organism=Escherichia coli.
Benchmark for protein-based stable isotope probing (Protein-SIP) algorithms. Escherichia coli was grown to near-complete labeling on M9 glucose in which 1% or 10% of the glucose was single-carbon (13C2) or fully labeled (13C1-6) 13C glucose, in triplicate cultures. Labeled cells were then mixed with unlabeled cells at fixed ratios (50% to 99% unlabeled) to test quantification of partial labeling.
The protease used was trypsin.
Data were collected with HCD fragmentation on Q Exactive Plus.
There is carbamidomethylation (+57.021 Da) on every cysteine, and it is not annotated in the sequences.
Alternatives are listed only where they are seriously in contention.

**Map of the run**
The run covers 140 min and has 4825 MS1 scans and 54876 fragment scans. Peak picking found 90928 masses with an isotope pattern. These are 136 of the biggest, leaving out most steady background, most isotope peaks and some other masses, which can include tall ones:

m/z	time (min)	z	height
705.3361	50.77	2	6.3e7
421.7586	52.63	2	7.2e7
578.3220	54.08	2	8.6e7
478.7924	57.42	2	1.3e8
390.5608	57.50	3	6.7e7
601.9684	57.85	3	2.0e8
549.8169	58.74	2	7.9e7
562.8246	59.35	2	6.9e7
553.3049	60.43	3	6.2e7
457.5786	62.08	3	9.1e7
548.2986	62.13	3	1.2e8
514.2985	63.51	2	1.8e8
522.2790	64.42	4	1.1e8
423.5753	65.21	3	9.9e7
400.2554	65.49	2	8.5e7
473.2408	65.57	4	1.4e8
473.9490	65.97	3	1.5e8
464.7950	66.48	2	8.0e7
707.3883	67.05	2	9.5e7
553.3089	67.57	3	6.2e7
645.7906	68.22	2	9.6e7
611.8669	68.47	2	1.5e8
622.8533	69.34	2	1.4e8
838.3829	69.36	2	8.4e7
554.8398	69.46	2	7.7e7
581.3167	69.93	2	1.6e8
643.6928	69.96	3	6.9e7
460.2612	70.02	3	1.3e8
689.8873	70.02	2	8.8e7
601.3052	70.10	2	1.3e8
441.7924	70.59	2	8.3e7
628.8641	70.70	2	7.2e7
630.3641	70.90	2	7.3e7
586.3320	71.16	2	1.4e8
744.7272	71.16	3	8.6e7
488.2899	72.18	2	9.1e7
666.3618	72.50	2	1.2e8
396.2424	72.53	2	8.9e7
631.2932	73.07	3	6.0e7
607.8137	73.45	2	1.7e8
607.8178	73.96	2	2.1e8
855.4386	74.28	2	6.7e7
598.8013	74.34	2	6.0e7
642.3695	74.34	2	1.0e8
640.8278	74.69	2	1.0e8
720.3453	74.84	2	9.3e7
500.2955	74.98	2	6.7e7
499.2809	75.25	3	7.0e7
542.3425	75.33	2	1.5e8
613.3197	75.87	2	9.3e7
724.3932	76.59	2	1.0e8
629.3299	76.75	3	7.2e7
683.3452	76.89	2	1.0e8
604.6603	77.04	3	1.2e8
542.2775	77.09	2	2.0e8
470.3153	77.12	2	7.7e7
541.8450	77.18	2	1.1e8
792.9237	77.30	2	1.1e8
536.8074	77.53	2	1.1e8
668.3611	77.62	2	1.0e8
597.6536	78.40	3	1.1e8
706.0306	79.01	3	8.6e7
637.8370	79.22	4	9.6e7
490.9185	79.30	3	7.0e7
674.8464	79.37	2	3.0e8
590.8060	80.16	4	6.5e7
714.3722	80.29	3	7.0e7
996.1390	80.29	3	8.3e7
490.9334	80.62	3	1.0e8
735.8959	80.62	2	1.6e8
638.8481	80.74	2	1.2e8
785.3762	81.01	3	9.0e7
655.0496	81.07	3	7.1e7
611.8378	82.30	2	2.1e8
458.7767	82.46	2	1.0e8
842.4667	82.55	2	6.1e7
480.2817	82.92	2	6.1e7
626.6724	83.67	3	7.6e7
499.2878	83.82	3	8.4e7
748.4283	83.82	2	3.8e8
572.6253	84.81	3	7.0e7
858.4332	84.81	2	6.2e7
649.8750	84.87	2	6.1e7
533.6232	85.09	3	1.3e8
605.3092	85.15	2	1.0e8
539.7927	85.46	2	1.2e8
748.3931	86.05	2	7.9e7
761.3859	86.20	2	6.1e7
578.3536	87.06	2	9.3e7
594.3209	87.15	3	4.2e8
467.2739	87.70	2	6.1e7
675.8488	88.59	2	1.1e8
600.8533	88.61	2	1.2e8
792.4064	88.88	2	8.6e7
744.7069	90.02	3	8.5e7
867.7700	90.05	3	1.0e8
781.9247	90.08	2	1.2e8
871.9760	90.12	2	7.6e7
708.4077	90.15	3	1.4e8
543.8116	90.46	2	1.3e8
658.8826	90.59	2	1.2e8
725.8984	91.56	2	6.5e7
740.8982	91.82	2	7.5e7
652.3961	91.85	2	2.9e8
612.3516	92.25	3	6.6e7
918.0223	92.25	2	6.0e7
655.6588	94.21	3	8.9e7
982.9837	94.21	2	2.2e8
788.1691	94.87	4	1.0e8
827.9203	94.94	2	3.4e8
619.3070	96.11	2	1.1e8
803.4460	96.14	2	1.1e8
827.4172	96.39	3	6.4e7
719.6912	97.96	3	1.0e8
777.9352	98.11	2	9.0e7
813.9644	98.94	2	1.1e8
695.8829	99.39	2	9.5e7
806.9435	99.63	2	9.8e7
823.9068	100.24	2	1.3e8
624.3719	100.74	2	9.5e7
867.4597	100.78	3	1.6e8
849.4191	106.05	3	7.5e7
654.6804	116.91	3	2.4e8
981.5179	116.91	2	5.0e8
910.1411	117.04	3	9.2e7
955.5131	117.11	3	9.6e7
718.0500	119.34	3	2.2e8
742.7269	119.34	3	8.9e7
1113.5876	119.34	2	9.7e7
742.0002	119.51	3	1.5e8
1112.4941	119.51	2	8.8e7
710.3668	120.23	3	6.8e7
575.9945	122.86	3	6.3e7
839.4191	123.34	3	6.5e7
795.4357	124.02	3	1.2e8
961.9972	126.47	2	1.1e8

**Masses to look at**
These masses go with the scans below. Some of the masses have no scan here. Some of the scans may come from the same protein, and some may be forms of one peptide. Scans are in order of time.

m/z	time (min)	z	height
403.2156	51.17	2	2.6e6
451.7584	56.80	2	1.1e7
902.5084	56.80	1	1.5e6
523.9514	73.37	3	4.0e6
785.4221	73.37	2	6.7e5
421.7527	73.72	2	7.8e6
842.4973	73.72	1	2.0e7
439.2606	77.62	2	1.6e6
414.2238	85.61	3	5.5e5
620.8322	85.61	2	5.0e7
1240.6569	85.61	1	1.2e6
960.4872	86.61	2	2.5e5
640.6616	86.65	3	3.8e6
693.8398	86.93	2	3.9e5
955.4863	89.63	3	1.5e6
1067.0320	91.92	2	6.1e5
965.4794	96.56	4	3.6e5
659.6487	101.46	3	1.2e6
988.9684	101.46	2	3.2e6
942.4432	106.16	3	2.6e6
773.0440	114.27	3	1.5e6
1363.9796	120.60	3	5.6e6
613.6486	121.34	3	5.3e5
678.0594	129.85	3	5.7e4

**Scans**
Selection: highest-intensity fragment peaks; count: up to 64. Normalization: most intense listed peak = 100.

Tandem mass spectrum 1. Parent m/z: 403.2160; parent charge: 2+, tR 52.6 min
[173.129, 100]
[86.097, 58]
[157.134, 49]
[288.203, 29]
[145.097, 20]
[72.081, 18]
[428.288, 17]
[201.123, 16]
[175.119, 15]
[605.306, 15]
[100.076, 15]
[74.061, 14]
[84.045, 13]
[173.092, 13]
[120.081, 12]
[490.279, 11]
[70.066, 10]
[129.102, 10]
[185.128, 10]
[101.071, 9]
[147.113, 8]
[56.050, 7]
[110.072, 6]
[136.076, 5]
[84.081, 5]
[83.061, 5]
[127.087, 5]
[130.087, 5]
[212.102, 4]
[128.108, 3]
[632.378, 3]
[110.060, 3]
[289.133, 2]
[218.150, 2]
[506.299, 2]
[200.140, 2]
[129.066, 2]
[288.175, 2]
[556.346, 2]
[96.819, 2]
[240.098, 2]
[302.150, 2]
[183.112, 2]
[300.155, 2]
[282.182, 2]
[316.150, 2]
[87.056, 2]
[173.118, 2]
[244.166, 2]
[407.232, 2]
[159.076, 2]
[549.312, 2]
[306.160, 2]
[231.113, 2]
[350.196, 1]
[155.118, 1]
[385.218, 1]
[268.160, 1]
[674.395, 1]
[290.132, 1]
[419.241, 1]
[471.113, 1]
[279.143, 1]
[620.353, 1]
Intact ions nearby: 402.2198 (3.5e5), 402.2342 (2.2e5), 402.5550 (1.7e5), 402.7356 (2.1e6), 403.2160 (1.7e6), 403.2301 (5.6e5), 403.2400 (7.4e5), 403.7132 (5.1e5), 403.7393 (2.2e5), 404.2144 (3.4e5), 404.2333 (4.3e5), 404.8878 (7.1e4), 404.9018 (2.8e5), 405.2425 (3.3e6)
Possible identities:
  TVDALMR, almost certain, 99%
Source protein: Small ribosomal subunit protein uS10 (rpsJ, P0A7R7)
Fragment assignments:
  72.08 V immonium
  74.06 a1
  86.10 L/I immonium
  157.13 int AL-CO
  173.13 a2
  175.12 y1
  183.11 b2-H2O
  185.13 int AL
  201.12 b2
  289.13 y2-NH3
  300.16 int DAL
  306.16 y2
  316.15 b3
  419.24 y3
  490.28 y4
  605.31 y5

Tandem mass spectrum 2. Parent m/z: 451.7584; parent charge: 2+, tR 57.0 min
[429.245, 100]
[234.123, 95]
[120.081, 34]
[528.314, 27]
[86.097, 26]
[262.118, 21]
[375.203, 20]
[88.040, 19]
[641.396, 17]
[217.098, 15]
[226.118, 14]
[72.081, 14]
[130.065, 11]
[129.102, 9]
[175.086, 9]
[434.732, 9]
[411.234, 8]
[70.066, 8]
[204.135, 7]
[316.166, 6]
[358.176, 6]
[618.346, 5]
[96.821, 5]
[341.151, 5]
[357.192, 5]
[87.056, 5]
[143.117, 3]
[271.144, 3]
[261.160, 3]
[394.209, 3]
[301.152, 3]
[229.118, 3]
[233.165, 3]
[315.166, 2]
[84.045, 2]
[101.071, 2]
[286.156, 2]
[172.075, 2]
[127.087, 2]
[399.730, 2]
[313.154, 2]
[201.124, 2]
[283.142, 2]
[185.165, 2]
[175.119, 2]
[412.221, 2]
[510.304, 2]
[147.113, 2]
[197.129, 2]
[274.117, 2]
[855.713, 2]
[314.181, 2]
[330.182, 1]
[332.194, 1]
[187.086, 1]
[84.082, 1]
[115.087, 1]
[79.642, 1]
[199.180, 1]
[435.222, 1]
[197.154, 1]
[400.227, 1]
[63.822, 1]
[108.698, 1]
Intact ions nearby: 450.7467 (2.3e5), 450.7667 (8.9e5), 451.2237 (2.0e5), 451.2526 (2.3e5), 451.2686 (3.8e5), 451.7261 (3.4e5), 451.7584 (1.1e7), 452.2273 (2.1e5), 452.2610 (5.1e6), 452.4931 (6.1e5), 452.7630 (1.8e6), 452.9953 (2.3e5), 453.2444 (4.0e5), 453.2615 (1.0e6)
Possible identities:
  NFLVPQGK, almost certain, 99%
Source protein: Large ribosomal subunit protein bL9 (rplI, P0A7R3)
Fragment assignments:
  70.07 P immonium
  72.08 V immonium
  84.05 Q-NH3 immonium
  84.08 K-NH3 immonium
  86.10 L/I immonium
  87.06 a1
  101.07 Q immonium
  120.08 F immonium
  129.10 y1-H2O
  147.11 y1
  197.13 int VP
  204.14 y2
  226.12 int PQ
  233.17 int FL-CO
  234.12 a2
  261.16 int FL
  262.12 b2
  283.14 int PQG
  314.18 y3-H2O
  315.17 y3-NH3
  332.19 y3
  357.19 b3-H2O
  358.18 b3-NH3
  375.20 b3
  411.23 y4-H2O
  412.22 y4-NH3
  429.25 y4
  528.31 y5
  641.40 y6

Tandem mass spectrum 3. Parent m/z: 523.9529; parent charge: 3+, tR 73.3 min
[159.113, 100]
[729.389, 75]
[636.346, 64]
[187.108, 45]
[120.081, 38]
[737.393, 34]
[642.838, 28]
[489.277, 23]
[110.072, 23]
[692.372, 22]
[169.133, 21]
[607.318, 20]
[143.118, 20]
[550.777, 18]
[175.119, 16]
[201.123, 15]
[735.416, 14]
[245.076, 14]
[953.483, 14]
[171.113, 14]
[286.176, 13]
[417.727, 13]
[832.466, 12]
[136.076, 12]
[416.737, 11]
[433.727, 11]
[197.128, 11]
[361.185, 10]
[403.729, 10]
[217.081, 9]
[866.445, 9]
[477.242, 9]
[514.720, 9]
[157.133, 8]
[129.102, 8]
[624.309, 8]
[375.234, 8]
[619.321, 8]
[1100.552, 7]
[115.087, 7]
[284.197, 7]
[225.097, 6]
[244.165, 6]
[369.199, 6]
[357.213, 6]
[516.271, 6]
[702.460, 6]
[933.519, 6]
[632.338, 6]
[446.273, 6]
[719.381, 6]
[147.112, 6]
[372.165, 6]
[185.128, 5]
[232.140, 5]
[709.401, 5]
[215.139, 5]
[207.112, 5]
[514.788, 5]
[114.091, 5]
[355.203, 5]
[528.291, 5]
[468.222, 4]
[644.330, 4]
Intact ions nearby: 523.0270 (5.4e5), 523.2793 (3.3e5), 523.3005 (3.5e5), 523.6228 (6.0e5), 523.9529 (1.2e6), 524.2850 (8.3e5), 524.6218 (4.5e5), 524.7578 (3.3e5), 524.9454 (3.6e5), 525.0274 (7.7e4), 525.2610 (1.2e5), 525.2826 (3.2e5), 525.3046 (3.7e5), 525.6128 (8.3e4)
Possible identities:
  SVVALFSHPGELSAR, almost certain, 99%
Source protein: Protein SopB (sopB, P62559)
Fragment assignments:
  110.07 H immonium
  120.08 F immonium
  143.12 int VA-CO
  157.13 int AL-CO
  159.11 a2
  171.11 int VA
  175.12 y1
  185.13 int AL
  187.11 b2
  201.12 int LS
  225.10 int SH
  284.20 int VAL
  286.18 b3
  357.21 b4
  372.17 int FSH
  433.73 y8^2
  446.27 y4
  477.24 y9^2
  550.78 y10^2
  607.32 y11^2
  632.34 y6
  642.84 y12^2
  692.37 y13^2
  729.39 y7
  866.45 y8
  953.48 y9
  1100.55 y10
Likely interfering peptide: GGTTHLGLPVFNTVR, 3+, precursor 523.62. Ions: y3 375.23, y4 489.28, b7 624.31, y5 636.35, y6 735.42, b8 737.39, y7 832.47, b10 933.52

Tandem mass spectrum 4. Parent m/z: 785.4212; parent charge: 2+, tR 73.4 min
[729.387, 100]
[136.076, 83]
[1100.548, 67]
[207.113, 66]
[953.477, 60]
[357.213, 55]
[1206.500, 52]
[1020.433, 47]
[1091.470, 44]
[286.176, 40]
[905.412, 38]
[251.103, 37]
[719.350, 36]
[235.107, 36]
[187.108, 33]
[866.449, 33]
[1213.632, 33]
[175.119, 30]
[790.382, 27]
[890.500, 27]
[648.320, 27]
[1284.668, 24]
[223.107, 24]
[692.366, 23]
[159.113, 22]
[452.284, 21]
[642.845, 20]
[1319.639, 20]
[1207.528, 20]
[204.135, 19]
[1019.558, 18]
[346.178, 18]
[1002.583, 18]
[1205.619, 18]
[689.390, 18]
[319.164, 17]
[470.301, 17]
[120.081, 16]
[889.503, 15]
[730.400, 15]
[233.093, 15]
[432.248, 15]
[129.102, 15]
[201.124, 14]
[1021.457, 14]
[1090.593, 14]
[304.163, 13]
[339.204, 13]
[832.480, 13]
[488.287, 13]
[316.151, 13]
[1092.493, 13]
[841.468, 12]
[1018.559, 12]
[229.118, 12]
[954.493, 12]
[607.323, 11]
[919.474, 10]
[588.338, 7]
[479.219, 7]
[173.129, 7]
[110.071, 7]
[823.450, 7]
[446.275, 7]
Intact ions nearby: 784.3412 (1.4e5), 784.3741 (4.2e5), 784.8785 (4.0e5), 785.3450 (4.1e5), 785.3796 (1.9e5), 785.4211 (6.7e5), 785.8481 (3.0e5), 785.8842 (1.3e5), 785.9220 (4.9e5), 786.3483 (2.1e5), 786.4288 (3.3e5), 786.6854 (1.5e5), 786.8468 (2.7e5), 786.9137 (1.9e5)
The same neutral mass as scan 3, at another charge and at about the same time. The peaks in common include that scan's y4, y7, y8, y9, y10, y11^2, y12^2 and y13^2.
Possible identities:
  SVVALFSHPGELSAR, almost certain, 99%
Source protein: Protein SopB (sopB, P62559)
Fragment assignments:
  110.07 H immonium
  120.08 F immonium
  159.11 a2
  173.13 int LS-CO
  175.12 y1
  187.11 b2
  201.12 int LS
  207.11 int FS-CO
  235.11 int FS
  286.18 b3
  339.20 b4-H2O
  357.21 b4
  446.28 y4
  452.28 b5-H2O
  470.30 b5
  607.32 y11^2
  642.85 y12^2
  692.37 y13^2
  729.39 y7
  823.45 b8-H2O
  841.47 b8
  866.45 y8
  953.48 y9
  1100.55 y10
  1213.63 y11
  1284.67 y12
Likely interfering peptide: YSLDADDAACAIER, 2+, precursor 785.35. Ions: b2 251.10, y2 304.16, y6 719.35, y7 790.38, y8 905.41, y11 1206.50

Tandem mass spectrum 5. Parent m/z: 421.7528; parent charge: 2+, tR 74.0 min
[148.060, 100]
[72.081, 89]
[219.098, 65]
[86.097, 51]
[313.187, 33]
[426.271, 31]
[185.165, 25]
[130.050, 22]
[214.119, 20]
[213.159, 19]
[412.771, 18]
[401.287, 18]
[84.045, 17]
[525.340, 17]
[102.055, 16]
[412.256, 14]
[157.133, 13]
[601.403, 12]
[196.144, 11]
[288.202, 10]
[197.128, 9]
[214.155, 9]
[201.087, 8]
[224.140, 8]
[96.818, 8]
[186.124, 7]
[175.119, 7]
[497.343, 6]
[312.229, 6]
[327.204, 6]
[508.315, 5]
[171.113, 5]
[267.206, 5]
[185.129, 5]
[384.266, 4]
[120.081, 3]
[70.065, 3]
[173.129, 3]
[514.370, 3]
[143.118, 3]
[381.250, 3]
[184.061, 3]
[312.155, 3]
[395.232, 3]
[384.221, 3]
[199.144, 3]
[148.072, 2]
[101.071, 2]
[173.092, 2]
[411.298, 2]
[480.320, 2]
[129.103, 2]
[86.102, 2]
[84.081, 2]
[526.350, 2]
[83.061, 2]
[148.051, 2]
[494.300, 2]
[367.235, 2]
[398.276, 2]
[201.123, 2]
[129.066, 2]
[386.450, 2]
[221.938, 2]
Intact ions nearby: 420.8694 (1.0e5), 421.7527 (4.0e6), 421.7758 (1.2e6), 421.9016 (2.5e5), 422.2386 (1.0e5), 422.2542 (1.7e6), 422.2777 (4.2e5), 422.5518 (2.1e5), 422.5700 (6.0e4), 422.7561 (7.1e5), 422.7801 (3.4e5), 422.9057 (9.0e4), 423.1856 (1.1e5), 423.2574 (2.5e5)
Possible identities:
  VIVNVVAE, almost certain, 99%
Source protein: Large ribosomal subunit protein bL9 (rplI, P0A7R3)
Fragment assignments:
  72.08 V immonium
  84.05 E-H2O immonium
  86.10 L/I immonium
  102.06 E immonium
  130.05 y1-H2O
  143.12 int VA-CO
  148.06 y1
  171.11 int VA
  185.17 a2
  186.12 int VN-CO
  199.14 int VV
  201.09 y2-H2O
  213.16 b2
  214.12 int VN
  219.10 y2
  312.23 b3
  313.19 int VNV
  327.20 int IVN
  398.28 a4
  412.26 int VNVV
  426.27 b4
  497.34 a5
  508.32 b5-NH3
  525.34 b5

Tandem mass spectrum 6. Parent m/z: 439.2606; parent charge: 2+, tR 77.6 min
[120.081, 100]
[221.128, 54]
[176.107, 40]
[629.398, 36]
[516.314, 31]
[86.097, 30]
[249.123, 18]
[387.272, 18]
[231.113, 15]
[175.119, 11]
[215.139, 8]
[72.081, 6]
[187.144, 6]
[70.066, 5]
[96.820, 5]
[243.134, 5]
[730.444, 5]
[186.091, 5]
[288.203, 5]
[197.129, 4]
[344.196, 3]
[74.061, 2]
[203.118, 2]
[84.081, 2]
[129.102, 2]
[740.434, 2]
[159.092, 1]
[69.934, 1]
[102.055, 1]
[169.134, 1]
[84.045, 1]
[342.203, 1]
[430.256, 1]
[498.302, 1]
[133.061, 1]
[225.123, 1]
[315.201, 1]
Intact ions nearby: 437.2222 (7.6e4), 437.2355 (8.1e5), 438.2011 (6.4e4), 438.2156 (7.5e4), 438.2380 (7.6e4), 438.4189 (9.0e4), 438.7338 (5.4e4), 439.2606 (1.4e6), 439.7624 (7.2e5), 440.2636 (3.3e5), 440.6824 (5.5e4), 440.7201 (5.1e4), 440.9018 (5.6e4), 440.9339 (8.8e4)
Possible identities:
  FTLEVLR, almost certain, 99%
Source protein: Protein SopB (sopB, P62559)
Fragment assignments:
  72.08 V immonium
  74.06 T immonium
  84.05 E-H2O immonium
  86.10 L/I immonium
  102.06 E immonium
  120.08 F immonium
  175.12 y1
  187.14 int TL-CO
  197.13 int TL-H2O
  215.14 int TL
  221.13 a2
  225.12 int LE-H2O
  231.11 b2-H2O
  243.13 int LE
  249.12 b2
  288.20 y2
  315.20 y5^2
  342.20 int LEV
  344.20 b3-H2O
  387.27 y3
  430.26 precursor-H2O^2
  498.30 y4-H2O
  516.31 y4
  629.40 y5
  730.44 y6

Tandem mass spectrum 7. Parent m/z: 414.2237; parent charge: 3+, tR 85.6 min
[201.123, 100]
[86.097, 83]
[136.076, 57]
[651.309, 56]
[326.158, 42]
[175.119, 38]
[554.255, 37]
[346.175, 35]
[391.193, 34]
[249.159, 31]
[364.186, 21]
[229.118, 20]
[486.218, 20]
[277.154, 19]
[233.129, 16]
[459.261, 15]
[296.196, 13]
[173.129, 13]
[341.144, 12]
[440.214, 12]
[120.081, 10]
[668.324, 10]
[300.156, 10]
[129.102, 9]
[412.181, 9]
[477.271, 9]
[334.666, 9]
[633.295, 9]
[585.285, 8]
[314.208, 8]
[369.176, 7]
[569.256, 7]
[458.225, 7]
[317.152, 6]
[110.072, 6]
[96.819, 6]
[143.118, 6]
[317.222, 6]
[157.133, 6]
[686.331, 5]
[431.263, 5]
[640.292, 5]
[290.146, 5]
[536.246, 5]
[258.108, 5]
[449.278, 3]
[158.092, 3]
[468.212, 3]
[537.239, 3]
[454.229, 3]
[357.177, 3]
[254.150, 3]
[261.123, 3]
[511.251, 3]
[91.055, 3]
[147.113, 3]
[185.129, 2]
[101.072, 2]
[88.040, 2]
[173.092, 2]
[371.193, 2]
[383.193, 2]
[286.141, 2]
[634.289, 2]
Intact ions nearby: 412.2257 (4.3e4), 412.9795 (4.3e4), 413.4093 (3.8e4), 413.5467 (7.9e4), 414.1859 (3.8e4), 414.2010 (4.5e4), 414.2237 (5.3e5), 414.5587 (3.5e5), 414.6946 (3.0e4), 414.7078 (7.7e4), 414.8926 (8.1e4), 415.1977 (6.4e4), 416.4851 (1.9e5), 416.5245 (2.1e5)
Possible identities:
  YLSLLPYTDR, almost certain, 99%
Source protein: Small ribosomal subunit protein bS18 (rpsR, P0A7T9)
Fragment assignments:
  86.10 L/I immonium
  88.04 D immonium
  136.08 Y immonium
  158.09 y1-NH3
  173.13 int LS-CO
  175.12 y1
  201.12 int LS
  233.13 int PY-CO
  249.16 a2
  261.12 int PY
  277.15 b2
  290.15 y2
  296.20 int LSL-H2O
  314.21 int LSL
  317.15 y5-H2O^2
  326.16 y5^2
  346.18 b3-H2O
  364.19 b3
  391.19 y3
  449.28 a4
  459.26 b4-H2O
  477.27 b4
  536.25 y4-H2O
  554.26 y4
  633.30 y5-H2O
  634.29 y5-NH3
  651.31 y5

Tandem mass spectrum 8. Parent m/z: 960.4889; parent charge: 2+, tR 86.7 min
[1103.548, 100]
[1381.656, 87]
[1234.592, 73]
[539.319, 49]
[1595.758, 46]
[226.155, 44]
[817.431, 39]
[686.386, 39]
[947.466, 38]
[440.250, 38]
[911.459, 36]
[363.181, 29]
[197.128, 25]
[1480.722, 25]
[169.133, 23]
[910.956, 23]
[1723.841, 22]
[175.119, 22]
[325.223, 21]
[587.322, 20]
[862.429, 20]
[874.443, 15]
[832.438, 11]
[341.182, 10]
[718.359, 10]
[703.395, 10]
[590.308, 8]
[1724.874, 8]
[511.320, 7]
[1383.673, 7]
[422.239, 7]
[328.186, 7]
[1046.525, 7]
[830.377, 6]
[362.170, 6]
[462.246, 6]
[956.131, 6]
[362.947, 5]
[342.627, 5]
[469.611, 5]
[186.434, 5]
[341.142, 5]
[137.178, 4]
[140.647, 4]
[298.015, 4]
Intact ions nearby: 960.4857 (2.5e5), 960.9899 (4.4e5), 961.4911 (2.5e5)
Possible identities:
  VPKDVFMGVDELQVGMR, almost certain, 99%
Source protein: FKBP-type peptidyl-prolyl cis-trans isomerase SlyD (slyD, P0A9L1)
Fragment assignments:
  169.13 a2
  175.12 y1
  197.13 b2
  226.16 int PK
  325.22 b3
  341.18 int PKD
  362.17 int DVF
  363.18 y3
  422.24 b4-H2O
  440.25 b4
  462.25 y4
  511.32 a5
  539.32 b5
  587.32 int PKDVF
  590.31 y5
  686.39 b6
  703.40 y6
  718.36 int PKDVFM
  817.43 b7
  832.44 y7
  862.43 y15^2
  874.44 b8
  910.96 y16^2
  911.46 y16^2 iso1
  947.47 y8
  1046.53 y9
  1103.55 y10
  1234.59 y11
  1381.66 y12
  1480.72 y13
  1595.76 y14
  1723.84 y15

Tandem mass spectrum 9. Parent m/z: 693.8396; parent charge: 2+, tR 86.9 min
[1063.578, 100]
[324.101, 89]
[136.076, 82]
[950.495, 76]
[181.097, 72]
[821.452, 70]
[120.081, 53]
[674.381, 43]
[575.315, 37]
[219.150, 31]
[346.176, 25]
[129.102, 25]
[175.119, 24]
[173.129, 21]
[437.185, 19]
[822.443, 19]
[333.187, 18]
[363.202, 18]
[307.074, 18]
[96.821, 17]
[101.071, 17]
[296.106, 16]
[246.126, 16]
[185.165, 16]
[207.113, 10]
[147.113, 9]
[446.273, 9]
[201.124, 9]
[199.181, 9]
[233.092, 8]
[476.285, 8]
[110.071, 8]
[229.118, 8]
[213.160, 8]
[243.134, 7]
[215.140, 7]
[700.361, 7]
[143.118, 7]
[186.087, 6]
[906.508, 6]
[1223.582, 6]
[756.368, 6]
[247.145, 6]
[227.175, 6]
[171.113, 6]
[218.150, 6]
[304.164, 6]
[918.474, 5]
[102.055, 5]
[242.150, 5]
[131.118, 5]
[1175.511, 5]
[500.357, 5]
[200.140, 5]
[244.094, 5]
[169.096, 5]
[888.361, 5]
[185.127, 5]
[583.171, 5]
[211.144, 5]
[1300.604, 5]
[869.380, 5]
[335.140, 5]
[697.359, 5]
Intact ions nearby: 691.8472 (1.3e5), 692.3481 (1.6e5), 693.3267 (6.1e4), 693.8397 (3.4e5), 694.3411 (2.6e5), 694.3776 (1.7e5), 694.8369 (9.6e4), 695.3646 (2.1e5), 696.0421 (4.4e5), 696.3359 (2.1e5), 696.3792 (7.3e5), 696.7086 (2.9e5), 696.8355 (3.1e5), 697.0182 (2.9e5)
Possible identities:
  YCLEFVEISAR, almost certain, 99%
Source protein: Sensor protein PhoQ (phoQ, Q8X739)
Fragment assignments:
  102.06 E immonium
  120.08 F immonium
  136.08 Y immonium
  173.13 int IS-CO
  175.12 y1
  201.12 int IS
  215.14 int LE-CO
  219.15 int FV-CO
  229.12 int VE
  243.13 int LE
  247.15 int FV
  296.11 a2
  324.10 b2
  333.19 y3
  437.19 b3
  446.27 y4
  575.32 y5
  674.38 y6
  821.45 y7
  950.50 y8
  1063.58 y9

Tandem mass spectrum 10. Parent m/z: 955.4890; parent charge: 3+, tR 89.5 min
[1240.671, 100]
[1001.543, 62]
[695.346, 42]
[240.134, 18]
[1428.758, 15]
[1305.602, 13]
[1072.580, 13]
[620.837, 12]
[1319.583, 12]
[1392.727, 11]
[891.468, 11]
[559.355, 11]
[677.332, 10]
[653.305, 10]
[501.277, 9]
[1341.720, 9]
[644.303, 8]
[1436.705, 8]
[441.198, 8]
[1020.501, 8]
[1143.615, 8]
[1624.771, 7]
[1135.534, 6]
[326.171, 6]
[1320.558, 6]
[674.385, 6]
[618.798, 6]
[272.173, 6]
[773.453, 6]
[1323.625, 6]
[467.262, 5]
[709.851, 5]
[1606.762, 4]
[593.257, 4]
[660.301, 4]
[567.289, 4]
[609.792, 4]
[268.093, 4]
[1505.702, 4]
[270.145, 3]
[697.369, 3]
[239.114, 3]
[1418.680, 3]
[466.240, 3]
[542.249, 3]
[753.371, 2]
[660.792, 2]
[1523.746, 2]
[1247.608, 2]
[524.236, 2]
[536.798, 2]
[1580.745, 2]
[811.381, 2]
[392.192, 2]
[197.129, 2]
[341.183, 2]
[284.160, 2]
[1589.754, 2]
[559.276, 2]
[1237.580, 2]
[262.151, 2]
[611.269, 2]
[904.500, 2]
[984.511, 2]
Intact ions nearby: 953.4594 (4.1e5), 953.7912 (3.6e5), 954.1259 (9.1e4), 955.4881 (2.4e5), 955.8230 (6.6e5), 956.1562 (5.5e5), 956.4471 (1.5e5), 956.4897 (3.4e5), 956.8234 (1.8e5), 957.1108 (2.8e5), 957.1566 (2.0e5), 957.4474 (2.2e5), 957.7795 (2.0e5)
Possible identities:
  HTLNTQPVEDTSLSTPAAPMVDSLIAR, almost certain, 99%
Source protein: Protein SopB (sopB, P62559)
Fragment assignments:
  197.13 int PV
  239.11 b2
  240.13 int PAA
  270.15 int TPA
  326.17 int PVE
  341.18 int TPAA
  441.20 int PVED
  466.24 b4
  501.28 y9^2
  536.80 y10^2
  542.25 int PVEDT
  559.28 b10-H2O^2
  559.36 y5
  567.29 b5
  609.79 b11-H2O^2
  618.80 b11^2
  620.84 y12^2
  653.31 b12-H2O^2
  674.39 y6
  677.33 b6-H2O
  695.35 b6
  709.85 b13-H2O^2
  753.37 b14-H2O^2
  773.45 y7
  891.47 b8
  904.50 y8
  984.51 y9-NH3
  1001.54 y9
  1020.50 b9
  1072.58 y10
  1135.53 b10
  1143.62 y11
  1240.67 y12
  1305.60 b12-H2O
  1323.63 b12
  1341.72 y13
  1418.68 b13-H2O
  1428.76 y14
  1436.71 b13
  1505.70 b14-H2O
  1523.75 b14
  1606.76 b15-H2O
  1624.77 b15

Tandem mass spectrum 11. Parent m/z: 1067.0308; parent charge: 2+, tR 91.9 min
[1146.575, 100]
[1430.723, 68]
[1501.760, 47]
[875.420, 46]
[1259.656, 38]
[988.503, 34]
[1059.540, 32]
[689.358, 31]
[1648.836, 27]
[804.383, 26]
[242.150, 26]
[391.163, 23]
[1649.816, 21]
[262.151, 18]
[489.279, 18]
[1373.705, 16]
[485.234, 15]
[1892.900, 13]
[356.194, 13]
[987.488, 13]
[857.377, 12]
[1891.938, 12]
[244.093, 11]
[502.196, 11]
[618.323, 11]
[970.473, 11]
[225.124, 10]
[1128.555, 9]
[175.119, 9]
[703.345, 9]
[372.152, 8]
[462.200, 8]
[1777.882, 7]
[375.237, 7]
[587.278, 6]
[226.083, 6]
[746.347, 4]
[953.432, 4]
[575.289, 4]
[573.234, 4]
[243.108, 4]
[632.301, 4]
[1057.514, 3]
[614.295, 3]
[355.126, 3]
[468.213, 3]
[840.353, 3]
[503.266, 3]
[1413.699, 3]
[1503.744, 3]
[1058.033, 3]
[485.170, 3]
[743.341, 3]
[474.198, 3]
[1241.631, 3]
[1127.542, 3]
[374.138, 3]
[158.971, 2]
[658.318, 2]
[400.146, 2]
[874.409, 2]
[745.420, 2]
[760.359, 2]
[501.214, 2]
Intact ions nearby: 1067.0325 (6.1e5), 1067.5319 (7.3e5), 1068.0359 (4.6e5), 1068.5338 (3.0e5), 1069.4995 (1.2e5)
Possible identities:
  LQNEFAGNISALADAENISR, almost certain, 99%
Source protein: Protein SopB (sopB, P62559)
Fragment assignments:
  175.12 y1
  225.12 b2-NH3
  226.08 int NE-H2O
  242.15 b2
  243.11 int QN
  244.09 int NE
  262.15 y2
  356.19 b3
  372.15 int QNE
  375.24 y3
  391.16 int NEF
  462.20 int NEFA
  468.21 b4-NH3
  485.23 b4
  489.28 y4
  614.30 b5-H2O
  618.32 y5
  632.30 b5
  689.36 y6
  703.35 b6
  743.34 b7-NH3
  760.36 b7
  804.38 y7
  857.38 b8-NH3
  874.41 b8
  875.42 y8
  970.47 b9-NH3
  987.49 b9
  988.50 y9
  1058.03 precursor-H2O^2
  1059.54 y10
  1127.54 b11-H2O
  1128.56 y11-H2O
  1146.58 y11
  1241.63 b12-NH3
  1259.66 y12
  1373.71 y13
  1413.70 y14-NH3
  1430.72 y14
  1501.76 y15
  1648.84 y16
  1777.88 y17
  1891.94 y18

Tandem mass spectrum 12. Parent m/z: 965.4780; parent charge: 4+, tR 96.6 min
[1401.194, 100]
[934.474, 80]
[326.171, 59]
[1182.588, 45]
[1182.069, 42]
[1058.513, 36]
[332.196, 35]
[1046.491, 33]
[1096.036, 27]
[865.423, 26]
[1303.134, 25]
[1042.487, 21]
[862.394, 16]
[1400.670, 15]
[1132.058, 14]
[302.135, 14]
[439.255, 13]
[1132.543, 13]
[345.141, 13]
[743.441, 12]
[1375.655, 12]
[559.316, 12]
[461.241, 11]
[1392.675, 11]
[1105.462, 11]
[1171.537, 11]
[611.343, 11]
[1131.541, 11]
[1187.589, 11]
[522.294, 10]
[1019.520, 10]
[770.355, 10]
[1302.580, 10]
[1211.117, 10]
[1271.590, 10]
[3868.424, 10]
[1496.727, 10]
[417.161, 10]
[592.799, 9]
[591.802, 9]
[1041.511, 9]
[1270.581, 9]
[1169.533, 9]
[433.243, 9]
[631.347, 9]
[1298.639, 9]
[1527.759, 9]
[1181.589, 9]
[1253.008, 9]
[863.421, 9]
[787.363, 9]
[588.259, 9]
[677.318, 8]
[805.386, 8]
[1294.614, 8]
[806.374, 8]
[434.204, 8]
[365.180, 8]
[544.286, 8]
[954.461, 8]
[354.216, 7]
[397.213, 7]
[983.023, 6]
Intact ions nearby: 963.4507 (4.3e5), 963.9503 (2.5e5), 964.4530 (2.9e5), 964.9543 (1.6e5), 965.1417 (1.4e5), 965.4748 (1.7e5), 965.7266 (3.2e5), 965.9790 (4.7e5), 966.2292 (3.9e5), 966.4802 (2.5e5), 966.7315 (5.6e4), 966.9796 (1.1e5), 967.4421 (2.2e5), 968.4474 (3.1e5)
Possible identities: unidentified

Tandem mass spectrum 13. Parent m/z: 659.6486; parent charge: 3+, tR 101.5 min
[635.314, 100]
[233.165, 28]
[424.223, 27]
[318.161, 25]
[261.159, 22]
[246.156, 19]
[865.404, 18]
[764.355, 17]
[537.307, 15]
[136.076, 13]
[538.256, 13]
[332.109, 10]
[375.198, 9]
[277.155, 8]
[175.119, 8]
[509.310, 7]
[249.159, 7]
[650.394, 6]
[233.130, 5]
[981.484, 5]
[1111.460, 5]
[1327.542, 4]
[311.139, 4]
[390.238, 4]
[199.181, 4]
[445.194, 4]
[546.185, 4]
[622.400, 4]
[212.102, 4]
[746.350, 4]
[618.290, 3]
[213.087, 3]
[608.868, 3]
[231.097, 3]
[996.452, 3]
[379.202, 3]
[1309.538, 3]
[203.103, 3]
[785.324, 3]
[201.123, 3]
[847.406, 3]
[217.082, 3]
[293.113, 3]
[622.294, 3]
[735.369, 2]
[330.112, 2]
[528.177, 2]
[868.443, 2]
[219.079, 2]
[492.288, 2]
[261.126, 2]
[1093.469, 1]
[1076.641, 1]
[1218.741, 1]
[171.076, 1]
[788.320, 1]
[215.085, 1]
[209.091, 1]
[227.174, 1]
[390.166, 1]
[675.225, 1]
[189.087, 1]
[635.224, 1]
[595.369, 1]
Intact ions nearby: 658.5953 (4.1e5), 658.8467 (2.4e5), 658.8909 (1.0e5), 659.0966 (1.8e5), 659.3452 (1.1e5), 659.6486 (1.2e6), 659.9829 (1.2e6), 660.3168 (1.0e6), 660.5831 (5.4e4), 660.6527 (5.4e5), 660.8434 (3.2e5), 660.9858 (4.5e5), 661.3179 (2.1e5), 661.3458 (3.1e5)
Possible identities:
  LFYLISEDMTEPYEAR, almost certain, 99%
Source protein: Toxin-antitoxin biofilm protein TabA (tabA, P0AF96)
Fragment assignments:
  136.08 Y immonium
  175.12 y1
  189.09 int SE-CO
  199.18 int LI-CO
  201.12 int IS
  203.10 int TE-CO
  213.09 int TE-H2O
  217.08 int SE
  227.17 int LI
  231.10 int TE
  233.17 a2
  246.16 y2
  249.16 int YL-CO
  261.16 b2
  277.16 int YL
  293.11 int YE
  311.14 int FY
  318.16 y5^2
  332.11 int SED
  375.20 y3
  390.17 int EPY
  390.24 int YLI
  424.22 b3
  445.19 int ISED
  509.31 a4
  537.31 b4
  538.26 y4
  618.29 y5-NH3
  622.40 a5
  635.31 y5
  650.39 b5
  746.35 y6-H2O
  764.36 y6
  865.40 y7
  981.48 b8
  996.45 y8
  1093.47 y9-H2O
  1309.54 y11-H2O
  1327.54 y11

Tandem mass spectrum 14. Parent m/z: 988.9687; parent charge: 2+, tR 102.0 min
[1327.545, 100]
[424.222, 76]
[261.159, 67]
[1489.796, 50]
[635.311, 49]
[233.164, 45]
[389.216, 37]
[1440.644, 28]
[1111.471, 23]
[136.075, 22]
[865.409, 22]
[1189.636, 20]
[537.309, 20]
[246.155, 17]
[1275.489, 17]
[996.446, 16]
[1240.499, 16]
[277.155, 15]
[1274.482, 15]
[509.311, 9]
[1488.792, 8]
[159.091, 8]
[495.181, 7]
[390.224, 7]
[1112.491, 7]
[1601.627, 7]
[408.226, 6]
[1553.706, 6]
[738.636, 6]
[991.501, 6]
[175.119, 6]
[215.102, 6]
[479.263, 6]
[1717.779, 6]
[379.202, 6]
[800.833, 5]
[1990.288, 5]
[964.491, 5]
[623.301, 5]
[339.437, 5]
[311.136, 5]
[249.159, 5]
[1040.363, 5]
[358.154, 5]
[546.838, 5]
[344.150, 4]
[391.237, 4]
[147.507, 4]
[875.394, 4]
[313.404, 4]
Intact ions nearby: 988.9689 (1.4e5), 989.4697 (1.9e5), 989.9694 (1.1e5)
The same neutral mass as scan 13, in a different charge state. Recurring here: scan 13's b3, b4, y1, y2, y5, y7, y8 and y11.
Possible identities:
  LFYLISEDMTEPYEAR, almost certain, 99%
Source protein: Toxin-antitoxin biofilm protein TabA (tabA, P0AF96)
Fragment assignments:
  136.08 Y immonium
  175.12 y1
  233.16 a2
  246.16 y2
  249.16 int YL-CO
  261.16 b2
  277.16 int YL
  311.14 int FY
  424.22 b3
  509.31 a4
  537.31 b4
  635.31 y5
  865.41 y7
  996.45 y8
  1111.47 y9
  1240.50 y10
  1327.55 y11
  1440.64 y12
  1553.71 y13

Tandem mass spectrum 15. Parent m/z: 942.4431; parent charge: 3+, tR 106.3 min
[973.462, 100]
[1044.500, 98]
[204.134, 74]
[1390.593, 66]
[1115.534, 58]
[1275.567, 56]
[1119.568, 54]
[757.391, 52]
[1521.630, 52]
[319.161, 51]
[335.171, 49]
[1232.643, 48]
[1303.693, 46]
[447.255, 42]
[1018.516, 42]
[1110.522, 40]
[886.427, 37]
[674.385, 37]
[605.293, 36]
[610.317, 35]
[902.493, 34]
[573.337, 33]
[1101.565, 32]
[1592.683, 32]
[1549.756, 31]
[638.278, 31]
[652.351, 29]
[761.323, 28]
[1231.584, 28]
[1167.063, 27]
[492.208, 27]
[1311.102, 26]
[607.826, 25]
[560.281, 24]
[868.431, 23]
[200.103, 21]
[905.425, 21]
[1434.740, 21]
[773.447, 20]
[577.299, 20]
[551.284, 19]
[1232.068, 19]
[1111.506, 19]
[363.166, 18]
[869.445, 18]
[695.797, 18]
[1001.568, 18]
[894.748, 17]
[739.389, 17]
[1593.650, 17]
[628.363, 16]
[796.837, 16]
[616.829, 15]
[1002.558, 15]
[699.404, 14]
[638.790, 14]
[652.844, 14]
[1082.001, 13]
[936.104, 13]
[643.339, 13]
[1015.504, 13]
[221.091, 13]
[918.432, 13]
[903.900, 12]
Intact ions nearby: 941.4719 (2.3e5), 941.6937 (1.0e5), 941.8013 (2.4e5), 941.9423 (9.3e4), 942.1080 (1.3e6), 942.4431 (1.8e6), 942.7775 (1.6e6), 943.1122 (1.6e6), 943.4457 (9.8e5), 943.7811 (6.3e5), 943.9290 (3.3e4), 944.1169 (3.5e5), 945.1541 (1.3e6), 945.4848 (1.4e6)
Possible identities: no reliable match
Several fragments fit a peptide of similar m/z: AAGYELGKDITLAMDCAASEFYKDGK, 3+, precursor 942.11. Ions: b3 200.10, y2 204.13, y3 319.16, b4 363.17, y4 447.26, b5 492.21, b6 605.29, y5 610.32, y6 757.39, y7 886.43, y8 973.46, b10 1018.52, y9 1044.50, y10 1115.53, b11 1119.57, y11 1275.57, b13 1303.69, y12 1390.59, y13 1521.63, b15 1549.76

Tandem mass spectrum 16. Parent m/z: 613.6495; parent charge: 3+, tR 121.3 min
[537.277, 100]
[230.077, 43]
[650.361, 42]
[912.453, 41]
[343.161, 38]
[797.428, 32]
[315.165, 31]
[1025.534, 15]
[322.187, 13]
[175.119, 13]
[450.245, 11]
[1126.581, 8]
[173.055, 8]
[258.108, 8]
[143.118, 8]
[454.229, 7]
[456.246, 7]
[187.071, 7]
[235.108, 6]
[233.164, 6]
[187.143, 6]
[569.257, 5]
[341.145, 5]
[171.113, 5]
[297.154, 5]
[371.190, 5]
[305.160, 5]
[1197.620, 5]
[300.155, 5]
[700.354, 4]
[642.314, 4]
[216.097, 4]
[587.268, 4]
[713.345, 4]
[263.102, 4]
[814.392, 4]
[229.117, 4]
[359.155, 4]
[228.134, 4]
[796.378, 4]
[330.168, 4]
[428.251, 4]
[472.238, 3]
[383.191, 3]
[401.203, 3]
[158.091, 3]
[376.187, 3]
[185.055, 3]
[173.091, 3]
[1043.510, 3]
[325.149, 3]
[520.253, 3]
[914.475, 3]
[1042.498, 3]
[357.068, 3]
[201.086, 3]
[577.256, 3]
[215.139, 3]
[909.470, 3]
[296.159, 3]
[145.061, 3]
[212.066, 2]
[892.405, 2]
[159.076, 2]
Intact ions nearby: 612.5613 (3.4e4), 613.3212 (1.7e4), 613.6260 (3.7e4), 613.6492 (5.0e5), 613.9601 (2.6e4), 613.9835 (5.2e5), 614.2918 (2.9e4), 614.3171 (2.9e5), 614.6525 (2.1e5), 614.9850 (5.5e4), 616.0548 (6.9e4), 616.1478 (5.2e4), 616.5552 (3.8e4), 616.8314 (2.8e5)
Possible identities:
  DGGIIGEATLDFISQFR, almost certain, 99%
Source protein: Glycerol-3-phosphate regulon repressor (glpR, P0ACL0)
Fragment assignments:
  143.12 int GI-CO
  145.06 a2
  158.09 y1-NH3
  159.08 int GE-CO
  171.11 int GI
  173.06 b2
  173.09 int AT
  175.12 y1
  187.07 int GE
  187.14 int TL-CO
  201.09 int EA
  212.07 b3-H2O
  215.14 int TL
  216.10 int SQ
  228.13 int GGI
  229.12 int LD
  230.08 b3
  235.11 int DF-CO
  258.11 int GEA
  263.10 int DF
  300.16 int IGE
  305.16 y2-NH3
  315.17 a4
  322.19 y2
  325.15 b4-H2O
  330.17 int TLD
  343.16 b4
  359.16 int GEAT
  371.19 int IGEA
  376.19 int LDF
  401.20 int ATLD
  428.25 a5
  450.25 y3
  456.25 b5
  520.25 y4-NH3
  537.28 y4
  642.31 b7
  650.36 y5
  713.35 b8
  796.38 b9-H2O
  797.43 y6
  814.39 b9
  909.47 b10-H2O
  912.45 y7
  1025.53 y8
  1042.50 b11
  1043.51 b11 iso1
  1126.58 y9
  1197.62 y10

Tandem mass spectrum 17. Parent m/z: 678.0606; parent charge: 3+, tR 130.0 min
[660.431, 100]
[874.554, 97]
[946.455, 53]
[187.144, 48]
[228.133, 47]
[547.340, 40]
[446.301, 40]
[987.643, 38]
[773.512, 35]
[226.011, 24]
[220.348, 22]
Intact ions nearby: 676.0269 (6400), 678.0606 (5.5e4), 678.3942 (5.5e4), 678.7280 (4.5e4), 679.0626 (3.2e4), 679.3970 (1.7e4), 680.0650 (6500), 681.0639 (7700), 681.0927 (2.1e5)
Possible identities:
  AGVIFEAEEVITLLTSVLK, highly likely, 90%
Source protein: Protein SopB (sopB, P62559)
Fragment assignments:
  228.13 b3
  446.30 y4
  547.34 y5
  660.43 y6
  773.51 y7
  874.55 y8
  946.46 b9
  987.64 y9

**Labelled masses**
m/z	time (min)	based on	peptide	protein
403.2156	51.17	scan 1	TVDALMR	rpsJ
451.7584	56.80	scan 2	NFLVPQGK	rplI
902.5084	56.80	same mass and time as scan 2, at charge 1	NFLVPQGK	rplI
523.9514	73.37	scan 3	SVVALFSHPGELSAR	sopB
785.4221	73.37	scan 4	SVVALFSHPGELSAR	sopB
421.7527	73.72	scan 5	VIVNVVAE	rplI
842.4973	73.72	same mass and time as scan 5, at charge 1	VIVNVVAE	rplI
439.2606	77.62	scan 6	FTLEVLR	sopB
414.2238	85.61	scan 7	YLSLLPYTDR	rpsR
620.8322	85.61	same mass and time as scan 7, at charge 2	YLSLLPYTDR	rpsR
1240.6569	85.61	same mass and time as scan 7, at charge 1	YLSLLPYTDR	rpsR
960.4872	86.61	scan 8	VPKDVFMGVDELQVGMR	slyD
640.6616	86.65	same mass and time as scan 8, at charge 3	VPKDVFMGVDELQVGMR	slyD
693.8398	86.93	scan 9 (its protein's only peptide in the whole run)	YCLEFVEISAR	phoQ (rests on one peptide)
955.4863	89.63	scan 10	HTLNTQPVEDTSLSTPAAPMVDSLIAR	sopB
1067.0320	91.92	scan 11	LQNEFAGNISALADAENISR	sopB
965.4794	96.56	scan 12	unlabelled	-
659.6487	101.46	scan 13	LFYLISEDMTEPYEAR	tabA
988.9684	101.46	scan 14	LFYLISEDMTEPYEAR	tabA
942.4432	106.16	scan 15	unlabelled	-
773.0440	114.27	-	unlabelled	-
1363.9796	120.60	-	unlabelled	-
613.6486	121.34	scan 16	DGGIIGEATLDFISQFR	glpR
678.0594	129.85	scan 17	AGVIFEAEEVITLLTSVLK	sopB

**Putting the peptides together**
- Scans 2 and 5: 2 peptides of Large ribosomal subunit protein bL9 (rplI, P0A7R3). These scans cover residues 28-35 and 142-149 of its 149 residues.
- Scans 3, 4, 6, 10, 11 and 17: 5 peptides of Protein SopB (sopB, P62559). These scans cover residues 10-36, 57-63, 171-190, 205-219 and 248-266 of its 323 residues.